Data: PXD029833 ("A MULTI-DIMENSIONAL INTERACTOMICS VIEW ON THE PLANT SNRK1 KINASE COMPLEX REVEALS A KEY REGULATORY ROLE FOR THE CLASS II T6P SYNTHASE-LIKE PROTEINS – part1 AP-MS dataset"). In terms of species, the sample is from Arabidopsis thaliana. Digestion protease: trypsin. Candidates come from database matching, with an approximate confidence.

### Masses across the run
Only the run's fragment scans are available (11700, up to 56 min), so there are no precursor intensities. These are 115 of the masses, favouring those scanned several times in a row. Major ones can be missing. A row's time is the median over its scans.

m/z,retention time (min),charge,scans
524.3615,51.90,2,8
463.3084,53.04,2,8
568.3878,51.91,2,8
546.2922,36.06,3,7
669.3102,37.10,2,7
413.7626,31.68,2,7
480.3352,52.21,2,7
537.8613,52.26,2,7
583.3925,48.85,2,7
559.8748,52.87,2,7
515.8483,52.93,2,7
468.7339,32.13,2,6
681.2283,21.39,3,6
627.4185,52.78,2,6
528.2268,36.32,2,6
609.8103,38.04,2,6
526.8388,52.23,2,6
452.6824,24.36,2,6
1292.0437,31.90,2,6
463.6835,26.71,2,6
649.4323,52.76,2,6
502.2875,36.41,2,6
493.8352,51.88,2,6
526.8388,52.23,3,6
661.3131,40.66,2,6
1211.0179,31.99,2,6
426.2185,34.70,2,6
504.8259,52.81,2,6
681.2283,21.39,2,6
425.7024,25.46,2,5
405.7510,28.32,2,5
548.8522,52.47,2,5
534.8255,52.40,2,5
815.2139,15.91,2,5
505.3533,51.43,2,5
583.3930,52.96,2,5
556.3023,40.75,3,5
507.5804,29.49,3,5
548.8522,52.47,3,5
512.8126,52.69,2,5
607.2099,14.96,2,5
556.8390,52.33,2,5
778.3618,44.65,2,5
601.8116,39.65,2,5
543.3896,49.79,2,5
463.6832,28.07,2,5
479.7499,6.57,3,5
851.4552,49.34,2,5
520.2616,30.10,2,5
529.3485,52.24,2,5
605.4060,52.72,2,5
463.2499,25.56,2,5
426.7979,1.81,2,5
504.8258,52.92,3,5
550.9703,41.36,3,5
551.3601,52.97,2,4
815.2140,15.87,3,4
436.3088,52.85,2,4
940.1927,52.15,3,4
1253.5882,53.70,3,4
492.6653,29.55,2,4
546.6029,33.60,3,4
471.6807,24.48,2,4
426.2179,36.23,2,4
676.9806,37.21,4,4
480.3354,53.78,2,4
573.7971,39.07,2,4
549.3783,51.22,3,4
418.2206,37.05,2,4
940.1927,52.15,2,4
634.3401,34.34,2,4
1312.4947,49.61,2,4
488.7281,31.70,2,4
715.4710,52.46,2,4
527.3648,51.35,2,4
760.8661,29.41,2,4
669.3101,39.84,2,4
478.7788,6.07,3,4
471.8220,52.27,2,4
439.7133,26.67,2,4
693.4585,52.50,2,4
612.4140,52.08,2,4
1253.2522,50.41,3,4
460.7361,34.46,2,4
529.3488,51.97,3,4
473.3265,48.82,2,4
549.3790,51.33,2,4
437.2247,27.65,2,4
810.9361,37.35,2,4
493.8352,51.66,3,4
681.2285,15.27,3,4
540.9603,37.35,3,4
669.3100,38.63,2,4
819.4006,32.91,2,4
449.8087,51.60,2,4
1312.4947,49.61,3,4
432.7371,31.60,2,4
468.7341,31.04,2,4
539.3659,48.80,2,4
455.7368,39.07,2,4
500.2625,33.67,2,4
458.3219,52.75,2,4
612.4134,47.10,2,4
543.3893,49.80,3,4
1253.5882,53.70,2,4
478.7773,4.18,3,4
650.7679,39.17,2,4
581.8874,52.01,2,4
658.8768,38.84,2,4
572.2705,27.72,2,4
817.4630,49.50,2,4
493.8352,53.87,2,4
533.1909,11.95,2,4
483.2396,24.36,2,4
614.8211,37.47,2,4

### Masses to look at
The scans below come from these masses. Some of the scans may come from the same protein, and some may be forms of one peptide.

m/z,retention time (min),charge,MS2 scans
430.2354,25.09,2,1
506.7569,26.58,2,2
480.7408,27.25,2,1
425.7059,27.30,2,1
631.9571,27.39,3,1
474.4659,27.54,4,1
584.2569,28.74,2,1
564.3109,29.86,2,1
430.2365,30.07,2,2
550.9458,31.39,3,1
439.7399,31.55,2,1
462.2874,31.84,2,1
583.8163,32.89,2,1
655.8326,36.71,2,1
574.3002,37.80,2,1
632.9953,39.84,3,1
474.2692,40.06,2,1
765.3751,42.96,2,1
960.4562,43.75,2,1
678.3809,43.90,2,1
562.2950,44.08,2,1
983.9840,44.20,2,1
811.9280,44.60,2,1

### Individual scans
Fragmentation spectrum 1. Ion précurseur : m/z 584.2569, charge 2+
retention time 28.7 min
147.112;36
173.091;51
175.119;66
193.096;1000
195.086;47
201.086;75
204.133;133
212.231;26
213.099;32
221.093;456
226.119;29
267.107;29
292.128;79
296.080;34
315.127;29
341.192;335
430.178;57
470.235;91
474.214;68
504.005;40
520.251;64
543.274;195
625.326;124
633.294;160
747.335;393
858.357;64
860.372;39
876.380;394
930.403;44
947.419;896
Best hit: GYAENYEHGK
Chance of being right: 99%
From: Protein FLX-like 1 (FLXL1, Q93V84)
Annotation: y1 147.112; y2 204.133; y3 341.192; y4 470.235; y5 633.294; y6 747.335; y7 876.380; y8 947.419; y8^2+ 474.214; b2 221.093; b3 292.128; y7-NH3^2+ 430.178; a2 193.096; int. AE-CO 173.091; int. HG 195.086; int. AE 201.086; int. EH 267.107; int. AEN 315.127

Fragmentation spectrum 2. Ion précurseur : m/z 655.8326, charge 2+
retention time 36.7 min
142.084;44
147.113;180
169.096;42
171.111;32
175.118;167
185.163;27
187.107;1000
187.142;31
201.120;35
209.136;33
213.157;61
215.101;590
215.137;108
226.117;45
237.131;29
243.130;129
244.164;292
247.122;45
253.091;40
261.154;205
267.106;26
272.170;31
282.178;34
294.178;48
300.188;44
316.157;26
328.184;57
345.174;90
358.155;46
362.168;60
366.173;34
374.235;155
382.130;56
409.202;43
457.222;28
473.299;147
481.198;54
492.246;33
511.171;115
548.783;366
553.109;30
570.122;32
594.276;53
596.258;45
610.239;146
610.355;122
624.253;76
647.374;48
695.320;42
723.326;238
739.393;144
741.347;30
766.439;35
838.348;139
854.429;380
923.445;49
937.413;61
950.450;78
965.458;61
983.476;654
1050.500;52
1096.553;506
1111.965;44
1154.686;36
Best hit: DVLEDEHVLNK
Chance of being right: 99%
From: Nucleolar complex-associated protein 3 (NOC3, F4IDJ0)
Annotation: y1 147.113; y2 261.154; y3 374.235; y4 473.299; y5 610.355; y6 739.393; y7 854.429; y8 983.476; y8^2+ 492.246; y9 1096.553; y9^2+ 548.783; b2 215.101; b3 328.184; b4 457.222; b7 838.348; b8 937.413; b9 1050.500; y8-H2O 965.458; a2 187.107; a3 300.188; int. VL-CO 185.163; int. HV-CO 209.136; int. VL 213.157; int. LE-CO 215.137; int. HV 237.131; int. LE 243.130; int. EH 267.106; int. LED 358.155; int. EHV 366.173; int. DEH 382.130; int. DEHV 481.198; int. EDEH 511.171

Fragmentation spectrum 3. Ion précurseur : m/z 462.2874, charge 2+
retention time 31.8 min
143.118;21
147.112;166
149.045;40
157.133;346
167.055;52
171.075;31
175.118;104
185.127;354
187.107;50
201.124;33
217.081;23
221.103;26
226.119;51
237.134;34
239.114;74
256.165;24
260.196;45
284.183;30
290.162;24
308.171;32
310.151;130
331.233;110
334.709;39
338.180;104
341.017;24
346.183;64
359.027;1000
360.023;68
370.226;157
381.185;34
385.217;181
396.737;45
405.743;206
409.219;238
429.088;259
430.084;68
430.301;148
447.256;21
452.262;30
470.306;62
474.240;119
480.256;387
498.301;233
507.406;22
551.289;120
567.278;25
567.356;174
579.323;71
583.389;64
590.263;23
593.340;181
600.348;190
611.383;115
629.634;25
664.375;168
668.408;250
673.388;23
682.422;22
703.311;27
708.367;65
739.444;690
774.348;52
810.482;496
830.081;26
Best hit: LAATHVALK
Chance of being right: 99%
From: Protein FLX-like 1 (FLXL1, Q93V84)
Annotation: y1 147.112; y2 260.196; y3 331.233; y4 430.301; y5 567.356; y5^2+ 284.183; y6 668.408; y6^2+ 334.709; y7 739.444; y7^2+ 370.226; y8 810.482; y8^2+ 405.743; b2 185.127; b3 256.165; b6 593.340; b7 664.375; y8-H2O^2+ 396.737; a2 157.133; int. TH-H2O 221.103; int. HV 237.134; int. TH 239.114; int. HVA 308.171; int. ATH 310.151; int. THV 338.180; int. AATH 381.185; int. ATHV 409.219

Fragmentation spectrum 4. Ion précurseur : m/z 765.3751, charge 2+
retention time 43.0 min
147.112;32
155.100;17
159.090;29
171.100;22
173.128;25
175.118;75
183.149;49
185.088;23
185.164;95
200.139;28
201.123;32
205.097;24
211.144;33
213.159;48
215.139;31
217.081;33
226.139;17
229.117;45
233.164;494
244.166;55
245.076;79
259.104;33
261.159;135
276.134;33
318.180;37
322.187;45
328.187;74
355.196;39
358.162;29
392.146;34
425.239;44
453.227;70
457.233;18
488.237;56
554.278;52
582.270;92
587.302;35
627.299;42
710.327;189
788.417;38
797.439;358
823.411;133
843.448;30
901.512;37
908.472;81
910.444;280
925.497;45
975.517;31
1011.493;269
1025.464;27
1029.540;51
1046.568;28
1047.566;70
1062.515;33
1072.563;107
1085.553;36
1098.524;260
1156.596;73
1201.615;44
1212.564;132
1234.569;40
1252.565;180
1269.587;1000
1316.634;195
Best hit: FIGNSTSIQEMFR
Chance of being right: 99%
From: Tubulin beta-4 chain (TUBB4, P24636) (or a close relative)
Annotation: y1 175.118; y2 322.187; y3 453.227; y4 582.270; y5 710.327; y6 823.411; y7 910.444; y8 1011.493; y9 1098.524; y10 1212.564; y11 1269.587; b2 261.159; b3 318.180; y11-NH3 1252.565; a2 233.164; int. SI-CO 173.128; int. SI 201.123; int. GNS 259.104

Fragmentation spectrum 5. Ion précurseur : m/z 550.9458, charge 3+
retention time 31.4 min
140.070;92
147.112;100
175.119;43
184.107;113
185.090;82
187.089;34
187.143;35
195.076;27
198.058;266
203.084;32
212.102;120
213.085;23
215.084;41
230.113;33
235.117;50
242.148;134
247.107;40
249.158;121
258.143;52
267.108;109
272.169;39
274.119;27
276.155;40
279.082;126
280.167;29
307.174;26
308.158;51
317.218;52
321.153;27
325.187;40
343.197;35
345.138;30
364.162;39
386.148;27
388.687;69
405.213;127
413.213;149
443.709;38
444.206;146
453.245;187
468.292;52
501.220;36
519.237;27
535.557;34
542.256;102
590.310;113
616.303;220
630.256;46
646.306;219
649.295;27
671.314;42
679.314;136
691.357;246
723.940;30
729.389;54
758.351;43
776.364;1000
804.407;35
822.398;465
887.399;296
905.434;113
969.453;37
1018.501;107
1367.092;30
Best hit: QTIQYIQPHEHEK
Chance of being right: 99%
From: RNA cytidine acetyltransferase 2 (At3g57940, Q9M2Q4) (or a close relative)
Annotation: y1 147.112; y2 276.155; y3 413.213; y4 542.256; y5 679.314; y6 776.364; y6^2+ 388.687; b2 230.113; b3 343.197; y2-H2O 258.143; y6-H2O 758.351; y7-NH3 887.399; y7-H2O^2+ 443.709; y7-NH3^2+ 444.206; y10-NH3^2+ 646.306; b2-H2O 212.102; b2-NH3 213.085; b3-H2O 325.187; b4-H2O 453.245; b5-H2O 616.303; b6-H2O 729.389; int. PH 235.117; int. IQ 242.148; int. HE 267.108; int. PHE 364.162; int. IQY 405.213; int. PHEH 501.220

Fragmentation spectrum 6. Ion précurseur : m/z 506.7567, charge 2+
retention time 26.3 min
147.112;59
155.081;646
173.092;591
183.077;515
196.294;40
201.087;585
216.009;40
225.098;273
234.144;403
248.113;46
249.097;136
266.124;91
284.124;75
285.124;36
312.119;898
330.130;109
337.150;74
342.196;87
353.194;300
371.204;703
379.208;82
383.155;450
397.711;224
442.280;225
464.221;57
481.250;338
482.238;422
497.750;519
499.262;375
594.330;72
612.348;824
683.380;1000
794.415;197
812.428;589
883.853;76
Best hit: EAEALQHSK
Chance of being right: 99%
From: RNA cytidine acetyltransferase 2 (At3g57940, Q9M2Q4)
Annotation: y1 147.112; y2 234.144; y3 371.204; y4 499.262; y5 612.348; y6 683.380; y6^2+ 342.196; y7 812.428; b2 201.087; b3 330.130; y3-H2O 353.194; y4-H2O 481.250; y4-NH3 482.238; y5-H2O 594.330; y7-H2O 794.415; y7-H2O^2+ 397.711; b2-H2O 183.077; b3-H2O 312.119; b4-H2O 383.155; a2 173.092; p-H2O^2+ 497.750; int. HS 225.098; int. QH 266.124; int. LQH 379.208

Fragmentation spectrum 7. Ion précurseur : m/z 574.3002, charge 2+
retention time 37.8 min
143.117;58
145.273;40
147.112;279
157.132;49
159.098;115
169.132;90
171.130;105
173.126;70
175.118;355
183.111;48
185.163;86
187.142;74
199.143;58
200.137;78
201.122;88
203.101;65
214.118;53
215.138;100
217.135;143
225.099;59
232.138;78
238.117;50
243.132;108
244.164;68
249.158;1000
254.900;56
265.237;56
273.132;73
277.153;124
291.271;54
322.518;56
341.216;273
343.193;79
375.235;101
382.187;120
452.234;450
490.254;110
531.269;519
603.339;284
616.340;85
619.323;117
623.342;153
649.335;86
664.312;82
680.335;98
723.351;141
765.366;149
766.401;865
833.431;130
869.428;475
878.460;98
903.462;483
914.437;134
Best hit: IMHYIDSLR
Chance of being right: 99%
From: Protein FLX-like 1 (FLXL1, Q93V84)
Annotation: y1 175.118; y3 375.235; y4 490.254; y5 603.339; y6 766.401; y7 903.462; y7^2+ 452.234; b3 382.187; b4^2+ 273.132; a2 217.135

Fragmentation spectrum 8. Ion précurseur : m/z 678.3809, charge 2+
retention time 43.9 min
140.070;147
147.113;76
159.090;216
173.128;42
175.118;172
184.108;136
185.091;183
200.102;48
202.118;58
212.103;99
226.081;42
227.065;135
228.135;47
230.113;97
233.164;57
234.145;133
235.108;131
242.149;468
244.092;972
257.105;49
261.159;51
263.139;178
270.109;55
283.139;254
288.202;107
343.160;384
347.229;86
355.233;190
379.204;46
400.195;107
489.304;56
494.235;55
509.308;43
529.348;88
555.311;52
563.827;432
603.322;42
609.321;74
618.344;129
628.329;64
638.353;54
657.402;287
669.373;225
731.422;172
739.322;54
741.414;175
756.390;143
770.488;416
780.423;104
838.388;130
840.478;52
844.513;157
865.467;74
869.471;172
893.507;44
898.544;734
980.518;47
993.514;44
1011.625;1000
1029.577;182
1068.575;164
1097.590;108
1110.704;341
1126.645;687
Best hit: QTPGQLLEAALSK
Chance of being right: 99%
From: DNA-directed RNA polymerase D subunit 2b (NRPD2b, Q9LV32) (or a close relative)
Annotation: y1 147.113; y2 234.145; y3 347.229; y5 489.304; y6 618.344; y7 731.422; y8 844.513; y11 1126.645; y11^2+ 563.827; b2 230.113; y11-NH3^2+ 555.311; b2-H2O 212.103; b5-H2O 494.235; a2 202.118; p-H2O^2+ 669.373; int. PGQ 283.139; int. QLL 355.233; int. PGQLL 509.308; int. PGQLLE 638.353

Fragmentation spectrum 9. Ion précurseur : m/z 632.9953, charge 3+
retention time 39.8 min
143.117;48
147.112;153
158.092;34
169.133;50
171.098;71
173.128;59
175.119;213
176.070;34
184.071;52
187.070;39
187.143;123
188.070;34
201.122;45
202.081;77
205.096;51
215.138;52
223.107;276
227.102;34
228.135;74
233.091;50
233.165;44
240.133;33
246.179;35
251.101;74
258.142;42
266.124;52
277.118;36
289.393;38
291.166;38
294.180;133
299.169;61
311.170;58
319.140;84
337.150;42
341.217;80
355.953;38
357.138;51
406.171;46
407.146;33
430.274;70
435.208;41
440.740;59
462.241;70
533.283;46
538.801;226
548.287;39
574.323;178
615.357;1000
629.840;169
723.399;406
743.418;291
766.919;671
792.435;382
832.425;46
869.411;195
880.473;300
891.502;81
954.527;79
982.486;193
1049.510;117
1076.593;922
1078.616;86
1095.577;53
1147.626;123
Best hit: GGSYSGLQAPVHQPPFVR
Chance of being right: 99%
From: Protein FLX-like 1 (FLXL1, Q93V84)
Annotation: y1 175.119; y5 615.357; y6 743.418; y7 880.473; y7^2+ 440.740; y9 1076.593; y9^2+ 538.801; y10 1147.626; y10^2+ 574.323; y13^2+ 723.399; y14^2+ 766.919; b3 202.081; y1-NH3 158.092; y11-NH3^2+ 629.840; b3-H2O 184.071; int. SY-CO 223.107; int. SY-H2O 233.091; int. SGL-H2O 240.133; int. SY 251.101; int. SGL 258.142; int. HQ 266.124; int. GLQ 299.169; int. PVHQ 462.241

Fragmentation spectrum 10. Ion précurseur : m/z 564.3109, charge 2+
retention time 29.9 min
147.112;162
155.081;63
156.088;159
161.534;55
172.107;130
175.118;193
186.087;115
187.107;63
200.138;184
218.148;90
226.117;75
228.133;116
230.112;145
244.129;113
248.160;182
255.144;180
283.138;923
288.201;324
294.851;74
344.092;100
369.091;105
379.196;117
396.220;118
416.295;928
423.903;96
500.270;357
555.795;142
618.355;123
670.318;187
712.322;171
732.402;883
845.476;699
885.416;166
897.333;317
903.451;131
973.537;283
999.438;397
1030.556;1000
Best hit: PGQLNSDLRK
Chance of being right: 99%
From: Tubulin beta-4 chain (TUBB4, P24636) (or a close relative)
Annotation: y1 147.112; y3 416.295; y5 618.355; y6 732.402; y7 845.476; y8 973.537; y9 1030.556; b2 155.081; b3 283.138; b4 396.220; b7 712.322; b4-NH3 379.196; a3 255.144; p-NH3^2+ 555.795; int. GQ 186.087; int. LN-CO 200.138; int. LN 228.133

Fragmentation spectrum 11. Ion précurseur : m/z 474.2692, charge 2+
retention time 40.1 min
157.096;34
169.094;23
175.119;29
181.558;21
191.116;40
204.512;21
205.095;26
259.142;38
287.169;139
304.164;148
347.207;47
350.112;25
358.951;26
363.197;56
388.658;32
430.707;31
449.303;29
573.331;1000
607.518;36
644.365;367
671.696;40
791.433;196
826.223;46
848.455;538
Best hit: VGFAPLTSR
Chance of being right: 99%
From: Tubulin beta-4 chain (TUBB4, P24636) (or a close relative)
Annotation: y1 175.119; y3 363.197; y5 573.331; y5^2+ 287.169; y6 644.365; y7 791.433; y8 848.455; b2 157.096; b3 304.164; int. AP 169.094; int. GF 205.095

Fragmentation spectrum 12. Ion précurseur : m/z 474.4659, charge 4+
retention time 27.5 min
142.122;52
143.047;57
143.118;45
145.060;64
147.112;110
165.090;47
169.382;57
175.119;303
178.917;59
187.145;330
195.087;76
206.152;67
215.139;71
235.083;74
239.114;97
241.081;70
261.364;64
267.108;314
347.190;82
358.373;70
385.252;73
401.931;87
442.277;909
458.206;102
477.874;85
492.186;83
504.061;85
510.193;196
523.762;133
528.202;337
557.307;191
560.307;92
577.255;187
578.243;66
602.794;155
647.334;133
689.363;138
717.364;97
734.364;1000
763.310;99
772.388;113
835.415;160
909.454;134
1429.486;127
Best hit: HESSSYSAHHSQN(+0.98)GPIR
Chance of being right: 99%
From: Uncharacterized protein F15G16.80 (F15G16.80, Q9M369)
Annotation: y1 175.119; y3 385.252; y4 442.277; y5 557.307; y7 772.388; y8 909.454; y9^2+ 523.762; y11^2+ 602.794; b2 267.108; b5 528.202; b5-H2O 510.193; a2 239.114

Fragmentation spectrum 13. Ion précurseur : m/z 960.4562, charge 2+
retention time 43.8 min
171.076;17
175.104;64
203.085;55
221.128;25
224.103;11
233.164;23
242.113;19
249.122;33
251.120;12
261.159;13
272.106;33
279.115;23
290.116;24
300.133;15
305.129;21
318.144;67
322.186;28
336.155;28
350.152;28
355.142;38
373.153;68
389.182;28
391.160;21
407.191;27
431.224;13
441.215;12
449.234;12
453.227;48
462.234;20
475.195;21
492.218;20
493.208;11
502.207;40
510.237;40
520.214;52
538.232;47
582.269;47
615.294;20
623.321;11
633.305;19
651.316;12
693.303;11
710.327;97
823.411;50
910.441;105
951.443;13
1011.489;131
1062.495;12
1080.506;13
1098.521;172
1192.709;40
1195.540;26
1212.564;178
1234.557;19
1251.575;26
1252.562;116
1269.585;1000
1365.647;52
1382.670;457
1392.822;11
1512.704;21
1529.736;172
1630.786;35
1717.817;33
Against scan 4, the neutral mass is about 390.16 Da heavier. Shared peaks include scan 4's y4, y5, y6, y7, y8, y9, y10 and y11. Shifted by that mass: scan 4's b2 to 651.316 (b6 here).
Best hit: MASTFIGNSTSIQEMFR
Chance of being right: 99%
From: Tubulin beta-4 chain (TUBB4, P24636) (or a close relative)
Annotation: y2 322.186; y3 453.227; y4 582.269; y5 710.327; y6 823.411; y7 910.441; y8 1011.489; y9 1098.521; y10 1212.564; y11 1269.585; y12 1382.670; y13 1529.736; y14 1630.786; y15 1717.817; b2 203.085; b3 290.116; b4 391.160; b5 538.232; b6 651.316; y5-NH3 693.303; y9-H2O 1080.506; y10-NH3 1195.540; y11-H2O 1251.575; y11-NH3 1252.562; y12-NH3 1365.647; y13-NH3 1512.704; b3-H2O 272.106; b4-H2O 373.153; b6-H2O 633.305; a5 510.237; a6 623.321; p-H2O^2+ 951.443; int. TF-CO 221.128; int. FI-CO 233.164; int. TF 249.122; int. MF-CO 251.120; int. FI 261.159; int. MF 279.115; int. STF-H2O 318.144; int. STF 336.155; int. ASTF 407.191

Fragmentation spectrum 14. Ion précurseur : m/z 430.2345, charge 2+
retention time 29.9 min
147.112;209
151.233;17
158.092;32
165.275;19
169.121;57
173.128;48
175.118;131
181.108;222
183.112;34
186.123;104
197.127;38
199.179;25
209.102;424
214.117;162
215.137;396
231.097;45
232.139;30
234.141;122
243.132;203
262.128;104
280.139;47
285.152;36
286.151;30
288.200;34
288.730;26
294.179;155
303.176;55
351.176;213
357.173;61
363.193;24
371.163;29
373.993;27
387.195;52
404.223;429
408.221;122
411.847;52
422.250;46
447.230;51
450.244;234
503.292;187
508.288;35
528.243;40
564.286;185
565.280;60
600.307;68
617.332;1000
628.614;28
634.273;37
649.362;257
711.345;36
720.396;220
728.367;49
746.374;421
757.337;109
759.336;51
Best hit: LENVTAGR
Chance of being right: 99%
From: CBL-interacting serine/threonine-protein kinase 26 (CIPK26, Q84VQ3)
Annotation: y1 175.118; y2 232.139; y3 303.176; y4 404.223; y5 503.292; y6 617.332; y7 746.374; b2 243.132; b3 357.173; y1-NH3 158.092; y3-NH3 286.151; y4-NH3 387.195; y6-NH3 600.307; y7-H2O 728.367; a2 215.137; int. NV-CO 186.123; int. NV 214.117
Looks chimeric with: HAAAVNFK, 2+, precursor 429.23. Ions: y1 147.112; b2 209.102; b3 280.139; y2 294.179; b4 351.176; y3 408.221; b5 450.244; b6 564.286; y6 649.362; y7 720.396

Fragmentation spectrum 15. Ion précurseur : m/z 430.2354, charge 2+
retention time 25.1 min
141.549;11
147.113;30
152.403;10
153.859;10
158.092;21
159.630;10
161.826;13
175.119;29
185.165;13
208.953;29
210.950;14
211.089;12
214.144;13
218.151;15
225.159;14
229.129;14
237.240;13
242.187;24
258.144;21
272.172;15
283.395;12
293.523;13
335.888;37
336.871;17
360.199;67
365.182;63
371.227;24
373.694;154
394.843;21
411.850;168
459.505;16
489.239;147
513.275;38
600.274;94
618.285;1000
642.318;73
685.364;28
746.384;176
Best hit: LKEENAR
Chance of being right: 99%
From: CBL-interacting serine/threonine-protein kinase 26 (CIPK26, Q84VQ3)
Annotation: y1 175.119; y3 360.199; y4 489.239; y5 618.285; y6 746.384; y6^2+ 373.694; b2 242.187; b3 371.227; b6 685.364; y1-NH3 158.092; y2-NH3 229.129; y5-H2O 600.274; y6-NH3^2+ 365.182; b2-NH3 225.159; int. KE 258.144

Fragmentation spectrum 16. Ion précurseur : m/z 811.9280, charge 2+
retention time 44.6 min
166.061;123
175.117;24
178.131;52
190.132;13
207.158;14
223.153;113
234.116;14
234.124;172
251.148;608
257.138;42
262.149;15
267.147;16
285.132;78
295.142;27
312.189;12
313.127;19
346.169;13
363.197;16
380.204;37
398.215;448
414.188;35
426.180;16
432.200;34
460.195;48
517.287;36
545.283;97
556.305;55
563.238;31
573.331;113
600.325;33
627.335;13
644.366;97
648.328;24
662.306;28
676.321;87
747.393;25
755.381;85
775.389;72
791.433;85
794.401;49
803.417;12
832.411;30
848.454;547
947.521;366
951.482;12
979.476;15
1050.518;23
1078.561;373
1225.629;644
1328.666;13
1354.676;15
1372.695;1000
Against scan 11, the neutral mass is about 675.32 Da heavier. Shared peaks include that scan's y1, y3, y5, y6, y7 and y8. Shifted by that mass: scan 11's b2 to 832.411 (b7 here), b3 to 979.476 (b8 here).
Best hit: LHFFMVGFAPLTSR
Chance of being right: 99%
From: Tubulin beta-4 chain (TUBB4, P24636) (or a close relative)
Annotation: y1 175.117; y2 262.149; y3 363.197; y5 573.331; y6 644.366; y7 791.433; y8 848.454; y9 947.521; y10 1078.561; y11 1225.629; y12 1372.695; y13^2+ 755.381; b2 251.148; b3 398.215; b4 545.283; b5 676.321; b6 775.389; b7 832.411; b8 979.476; b9 1050.518; y3-NH3 346.169; y5-NH3 556.305; y6-NH3 627.335; y12-H2O 1354.676; b3-H2O 380.204; a2 223.153; a4 517.287; a5 648.328; a6 747.393; a8 951.482; int. HF-CO 257.138; int. FF-CO 267.147; int. HF 285.132; int. FF 295.142; int. PLT 312.189; int. FFM 426.180; int. HFF 432.200; int. HFFM 563.238

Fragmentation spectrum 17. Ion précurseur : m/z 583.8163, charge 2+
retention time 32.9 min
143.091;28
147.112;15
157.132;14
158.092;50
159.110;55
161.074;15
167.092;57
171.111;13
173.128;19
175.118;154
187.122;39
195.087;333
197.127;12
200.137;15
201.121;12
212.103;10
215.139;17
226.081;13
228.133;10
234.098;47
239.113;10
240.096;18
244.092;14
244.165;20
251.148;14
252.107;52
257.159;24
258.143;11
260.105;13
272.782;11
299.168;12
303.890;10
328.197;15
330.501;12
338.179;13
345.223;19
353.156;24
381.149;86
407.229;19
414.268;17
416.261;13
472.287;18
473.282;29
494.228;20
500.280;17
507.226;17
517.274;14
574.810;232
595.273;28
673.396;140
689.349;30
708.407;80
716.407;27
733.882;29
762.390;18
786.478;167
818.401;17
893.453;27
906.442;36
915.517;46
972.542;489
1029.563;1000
Best hit: HGGELTVQAVR
Chance of being right: 99%
From: Nucleolar complex-associated protein 3 (NOC3, F4IDJ0)
Annotation: y1 175.118; y3 345.223; y4 473.282; y6 673.396; y7 786.478; y8 915.517; y9 972.542; y10 1029.563; b2 195.087; b3 252.107; b4 381.149; b5 494.228; y1-NH3 158.092; y2-NH3 257.159; y3-NH3 328.197; b3-H2O 234.098; a2 167.092; a4 353.156; p-H2O^2+ 574.810; int. AV 171.111; int. TV-CO 173.128; int. LT-H2O 197.127; int. VQ-CO 200.137; int. TV 201.121; int. LT 215.139; int. GGE-H2O 226.081; int. VQ 228.133; int. GGE 244.092; int. VQA 299.168

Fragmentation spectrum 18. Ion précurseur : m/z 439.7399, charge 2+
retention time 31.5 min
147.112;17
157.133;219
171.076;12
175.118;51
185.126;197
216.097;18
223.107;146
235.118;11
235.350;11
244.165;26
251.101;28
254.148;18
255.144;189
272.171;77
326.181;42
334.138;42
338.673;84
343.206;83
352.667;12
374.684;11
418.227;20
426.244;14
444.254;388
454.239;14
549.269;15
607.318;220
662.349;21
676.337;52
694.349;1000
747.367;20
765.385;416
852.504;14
Best hit: LASYTAPR
Chance of being right: 99%
From: hypothetical protein (AN1_LOCUS26742, A0A654GF01)
Annotation: y1 175.118; y2 272.171; y3 343.206; y4 444.254; y6 694.349; y7 765.385; b2 185.126; y2-NH3 255.144; y3-NH3 326.181; y4-H2O 426.244; y6-H2O 676.337; y6-H2O^2+ 338.673; y7-H2O 747.367; y7-NH3^2+ 374.684; b3-H2O 254.148; a2 157.133; a3 244.165; int. SY-CO 223.107; int. SY 251.101

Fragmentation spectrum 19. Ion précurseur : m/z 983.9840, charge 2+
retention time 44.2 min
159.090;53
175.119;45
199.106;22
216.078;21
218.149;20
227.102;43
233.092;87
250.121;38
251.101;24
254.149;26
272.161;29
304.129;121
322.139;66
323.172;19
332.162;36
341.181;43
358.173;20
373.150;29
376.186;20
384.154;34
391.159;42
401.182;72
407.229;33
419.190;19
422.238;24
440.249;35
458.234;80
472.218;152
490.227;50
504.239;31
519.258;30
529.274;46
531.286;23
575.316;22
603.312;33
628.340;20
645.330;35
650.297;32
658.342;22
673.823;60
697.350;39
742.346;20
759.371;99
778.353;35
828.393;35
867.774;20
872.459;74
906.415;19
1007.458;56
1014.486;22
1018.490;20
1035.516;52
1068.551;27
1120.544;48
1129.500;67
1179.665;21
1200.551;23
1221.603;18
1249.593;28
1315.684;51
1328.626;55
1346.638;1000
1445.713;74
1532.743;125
Best hit: YSALSVPELTQQMWDAK
Chance of being right: 99%
From: Tubulin beta-4 chain (TUBB4, P24636) (or a close relative)
Annotation: y2 218.149; y4 519.258; y5 650.297; y6 778.353; y7 906.415; y8 1007.458; y8^2+ 504.239; y9 1120.544; y10 1249.593; y11 1346.638; y11^2+ 673.823; y12 1445.713; y13 1532.743; b2 251.101; b3 322.139; y11-H2O 1328.626; b2-H2O 233.092; b3-H2O 304.129; b6-H2O 603.312; int. PE-CO 199.106; int. PE 227.102; int. SAL-H2O 254.149; int. SAL 272.161; int. TQQ 358.173; int. WDA 373.150; int. PELTQQ 697.350; immonium W 159.090

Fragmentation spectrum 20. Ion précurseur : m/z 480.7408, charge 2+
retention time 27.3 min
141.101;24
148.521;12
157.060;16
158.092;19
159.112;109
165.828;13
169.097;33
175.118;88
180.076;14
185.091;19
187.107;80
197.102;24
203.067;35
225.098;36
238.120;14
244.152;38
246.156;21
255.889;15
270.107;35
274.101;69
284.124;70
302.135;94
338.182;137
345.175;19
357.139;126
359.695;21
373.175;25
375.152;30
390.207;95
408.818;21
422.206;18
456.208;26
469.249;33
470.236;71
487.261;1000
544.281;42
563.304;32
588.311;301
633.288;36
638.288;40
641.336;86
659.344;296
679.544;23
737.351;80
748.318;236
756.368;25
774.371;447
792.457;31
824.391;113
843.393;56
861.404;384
Best hit: VSDATPSAGR
Chance of being right: 99%
From: hypothetical protein (AN1_LOCUS26742, A0A654GF01)
Annotation: y1 175.118; y4 390.207; y5 487.261; y6 588.311; y7 659.344; y8 774.371; y9 861.404; b2 187.107; b3 302.135; b4 373.175; y1-NH3 158.092; y5-H2O 469.249; y5-NH3 470.236; y7-H2O 641.336; y8-H2O 756.368; y9-H2O 843.393; b2-H2O 169.097; b3-H2O 284.124; b5-H2O 456.208; a2 159.112; a4 345.175; int. PS 185.091; int. SD 203.067; int. SDA 274.101; int. SDAT 375.152

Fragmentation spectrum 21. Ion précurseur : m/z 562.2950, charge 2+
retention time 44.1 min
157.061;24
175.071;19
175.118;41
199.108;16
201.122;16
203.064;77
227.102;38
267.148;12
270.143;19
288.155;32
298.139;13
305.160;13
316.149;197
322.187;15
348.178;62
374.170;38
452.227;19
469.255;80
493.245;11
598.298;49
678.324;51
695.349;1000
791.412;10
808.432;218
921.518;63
Best hit: SDILPEFFR
Chance of being right: 99%
From: hypothetical protein (AN1_LOCUS26742, A0A654GF01)
Annotation: y1 175.118; y2 322.187; y3 469.255; y4 598.298; y5 695.349; y5^2+ 348.178; y6 808.432; y7 921.518; b2 203.064; b3 316.149; y2-NH3 305.160; y3-NH3 452.227; y5-NH3 678.324; y6-NH3 791.412; b3-H2O 298.139; a2 175.071; a3 288.155; int. PE-CO 199.108; int. PE 227.102; int. PEF 374.170

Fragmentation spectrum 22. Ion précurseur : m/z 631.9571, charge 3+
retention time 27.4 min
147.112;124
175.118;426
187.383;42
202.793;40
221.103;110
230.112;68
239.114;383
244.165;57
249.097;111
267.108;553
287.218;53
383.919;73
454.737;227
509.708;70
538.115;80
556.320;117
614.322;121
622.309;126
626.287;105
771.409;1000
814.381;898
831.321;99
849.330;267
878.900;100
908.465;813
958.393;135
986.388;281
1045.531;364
Compared with scan 12, this peptide measures about 0.99 Da lighter. Recurring here: that scan's b2 and y1. Moved by the same mass: that scan's y5 to 556.320, y7 to 771.409, y8 to 908.465.
Best hit: HESSSYSAHHSQNGPIR
Chance of being right: 90%
From: Uncharacterized protein F15G16.80 (F15G16.80, Q9M369)
Annotation: y1 175.118; y5 556.320; y7 771.409; y8 908.465; y8^2+ 454.737; y9 1045.531; y15^2+ 814.381; y16^2+ 878.900; b2 267.108; b8 849.330; b9 986.388; b2-H2O 249.097; b8-H2O 831.321; a2 239.114; a9 958.393; p-NH3^3+ 626.287

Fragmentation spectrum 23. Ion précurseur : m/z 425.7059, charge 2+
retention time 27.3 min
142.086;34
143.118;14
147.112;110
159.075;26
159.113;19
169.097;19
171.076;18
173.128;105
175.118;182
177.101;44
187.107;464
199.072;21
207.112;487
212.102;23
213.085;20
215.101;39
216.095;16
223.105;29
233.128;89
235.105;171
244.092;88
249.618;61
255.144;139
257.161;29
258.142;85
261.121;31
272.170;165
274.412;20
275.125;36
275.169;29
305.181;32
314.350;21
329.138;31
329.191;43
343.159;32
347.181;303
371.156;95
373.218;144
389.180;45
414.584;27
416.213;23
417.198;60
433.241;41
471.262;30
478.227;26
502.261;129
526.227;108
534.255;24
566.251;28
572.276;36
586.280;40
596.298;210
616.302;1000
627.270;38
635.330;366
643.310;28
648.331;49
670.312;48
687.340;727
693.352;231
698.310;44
Best hit: YANETPR
Chance of being right: 99%
From: Uncharacterized protein F15G16.80 (F15G16.80, Q9M369)
Annotation: y1 175.118; y2 272.170; y3 373.218; y4 502.261; y5 616.302; y6 687.340; b2 235.105; y2-NH3 255.144; y6-NH3 670.312; a2 207.112; int. NE-CO 216.095; int. NE 244.092

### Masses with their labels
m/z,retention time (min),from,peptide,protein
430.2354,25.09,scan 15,LKEENAR,CIPK26
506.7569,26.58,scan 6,EAEALQHSK,At3g57940
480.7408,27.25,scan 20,VSDATPSAGR,hypothetical protein (A0A654GF01)
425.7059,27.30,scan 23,YANETPR,F15G16.80
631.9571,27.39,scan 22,HESSSYSAHHSQNGPIR,F15G16.80
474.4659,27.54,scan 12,HESSSYSAHHSQN(+0.98)GPIR,F15G16.80
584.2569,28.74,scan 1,GYAENYEHGK,FLXL1
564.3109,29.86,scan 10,PGQLNSDLRK,TUBB4 (or a close relative)
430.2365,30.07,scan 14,LENVTAGR,CIPK26
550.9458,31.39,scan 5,QTIQYIQPHEHEK,At3g57940 (or a close relative)
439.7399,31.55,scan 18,LASYTAPR,hypothetical protein (A0A654GF01)
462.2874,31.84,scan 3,LAATHVALK,FLXL1
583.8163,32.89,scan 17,HGGELTVQAVR,NOC3
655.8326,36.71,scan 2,DVLEDEHVLNK,NOC3
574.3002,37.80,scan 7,IMHYIDSLR,FLXL1
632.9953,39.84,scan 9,GGSYSGLQAPVHQPPFVR,FLXL1
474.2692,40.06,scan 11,VGFAPLTSR,TUBB4 (or a close relative)
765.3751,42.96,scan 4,FIGNSTSIQEMFR,TUBB4 (or a close relative)
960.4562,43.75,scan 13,MASTFIGNSTSIQEMFR,TUBB4 (or a close relative)
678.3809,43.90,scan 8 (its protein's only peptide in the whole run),QTPGQLLEAALSK,NRPD2b (or a close relative) (rests on one peptide)
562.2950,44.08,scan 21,SDILPEFFR,hypothetical protein (A0A654GF01)
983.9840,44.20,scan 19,YSALSVPELTQQMWDAK,TUBB4 (or a close relative)
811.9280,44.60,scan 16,LHFFMVGFAPLTSR,TUBB4 (or a close relative)

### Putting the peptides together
- Scans 1, 3, 7 and 9: 4 peptides of Protein FLX-like 1 (FLXL1, Q93V84). These scans cover residues 15-32, 91-99, 112-120 and 216-225 of its 331 residues.
- Scans 2 and 17: 2 peptides of Nucleolar complex-associated protein 3 (NOC3, F4IDJ0). These scans cover residues 126-136 and 350-360 of its 830 residues.
- Scans 4, 10, 11, 13, 16 and 19: 6 peptides of Tubulin beta-4 chain (TUBB4, P24636). These scans cover residues 243-252, 263-276, 281-297 and 363-379 of its 444 residues. Each could also come from a close relative.
- Scans 5 and 6: 2 peptides of RNA cytidine acetyltransferase 2 (At3g57940, Q9M2Q4). These scans cover residues 365-377 and 970-978 of its 1028 residues. 1 of the peptides could also come from a close relative.
- Scans 12, 22 and 23: 2 peptides of Uncharacterized protein F15G16.80 (F15G16.80, Q9M369). These scans cover residues 1093-1099 and 1184-1200 of its 1388 residues.
- Scans 14 and 15: 2 peptides of CBL-interacting serine/threonine-protein kinase 26 (CIPK26, Q84VQ3). These scans cover residues 108-114 and 374-381 of its 439 residues.
- Scans 18, 20 and 21: 3 peptides of hypothetical protein (AN1_LOCUS26742, A0A654GF01). These scans cover residues 68-75, 235-244 and 773-781 of its 1270 residues.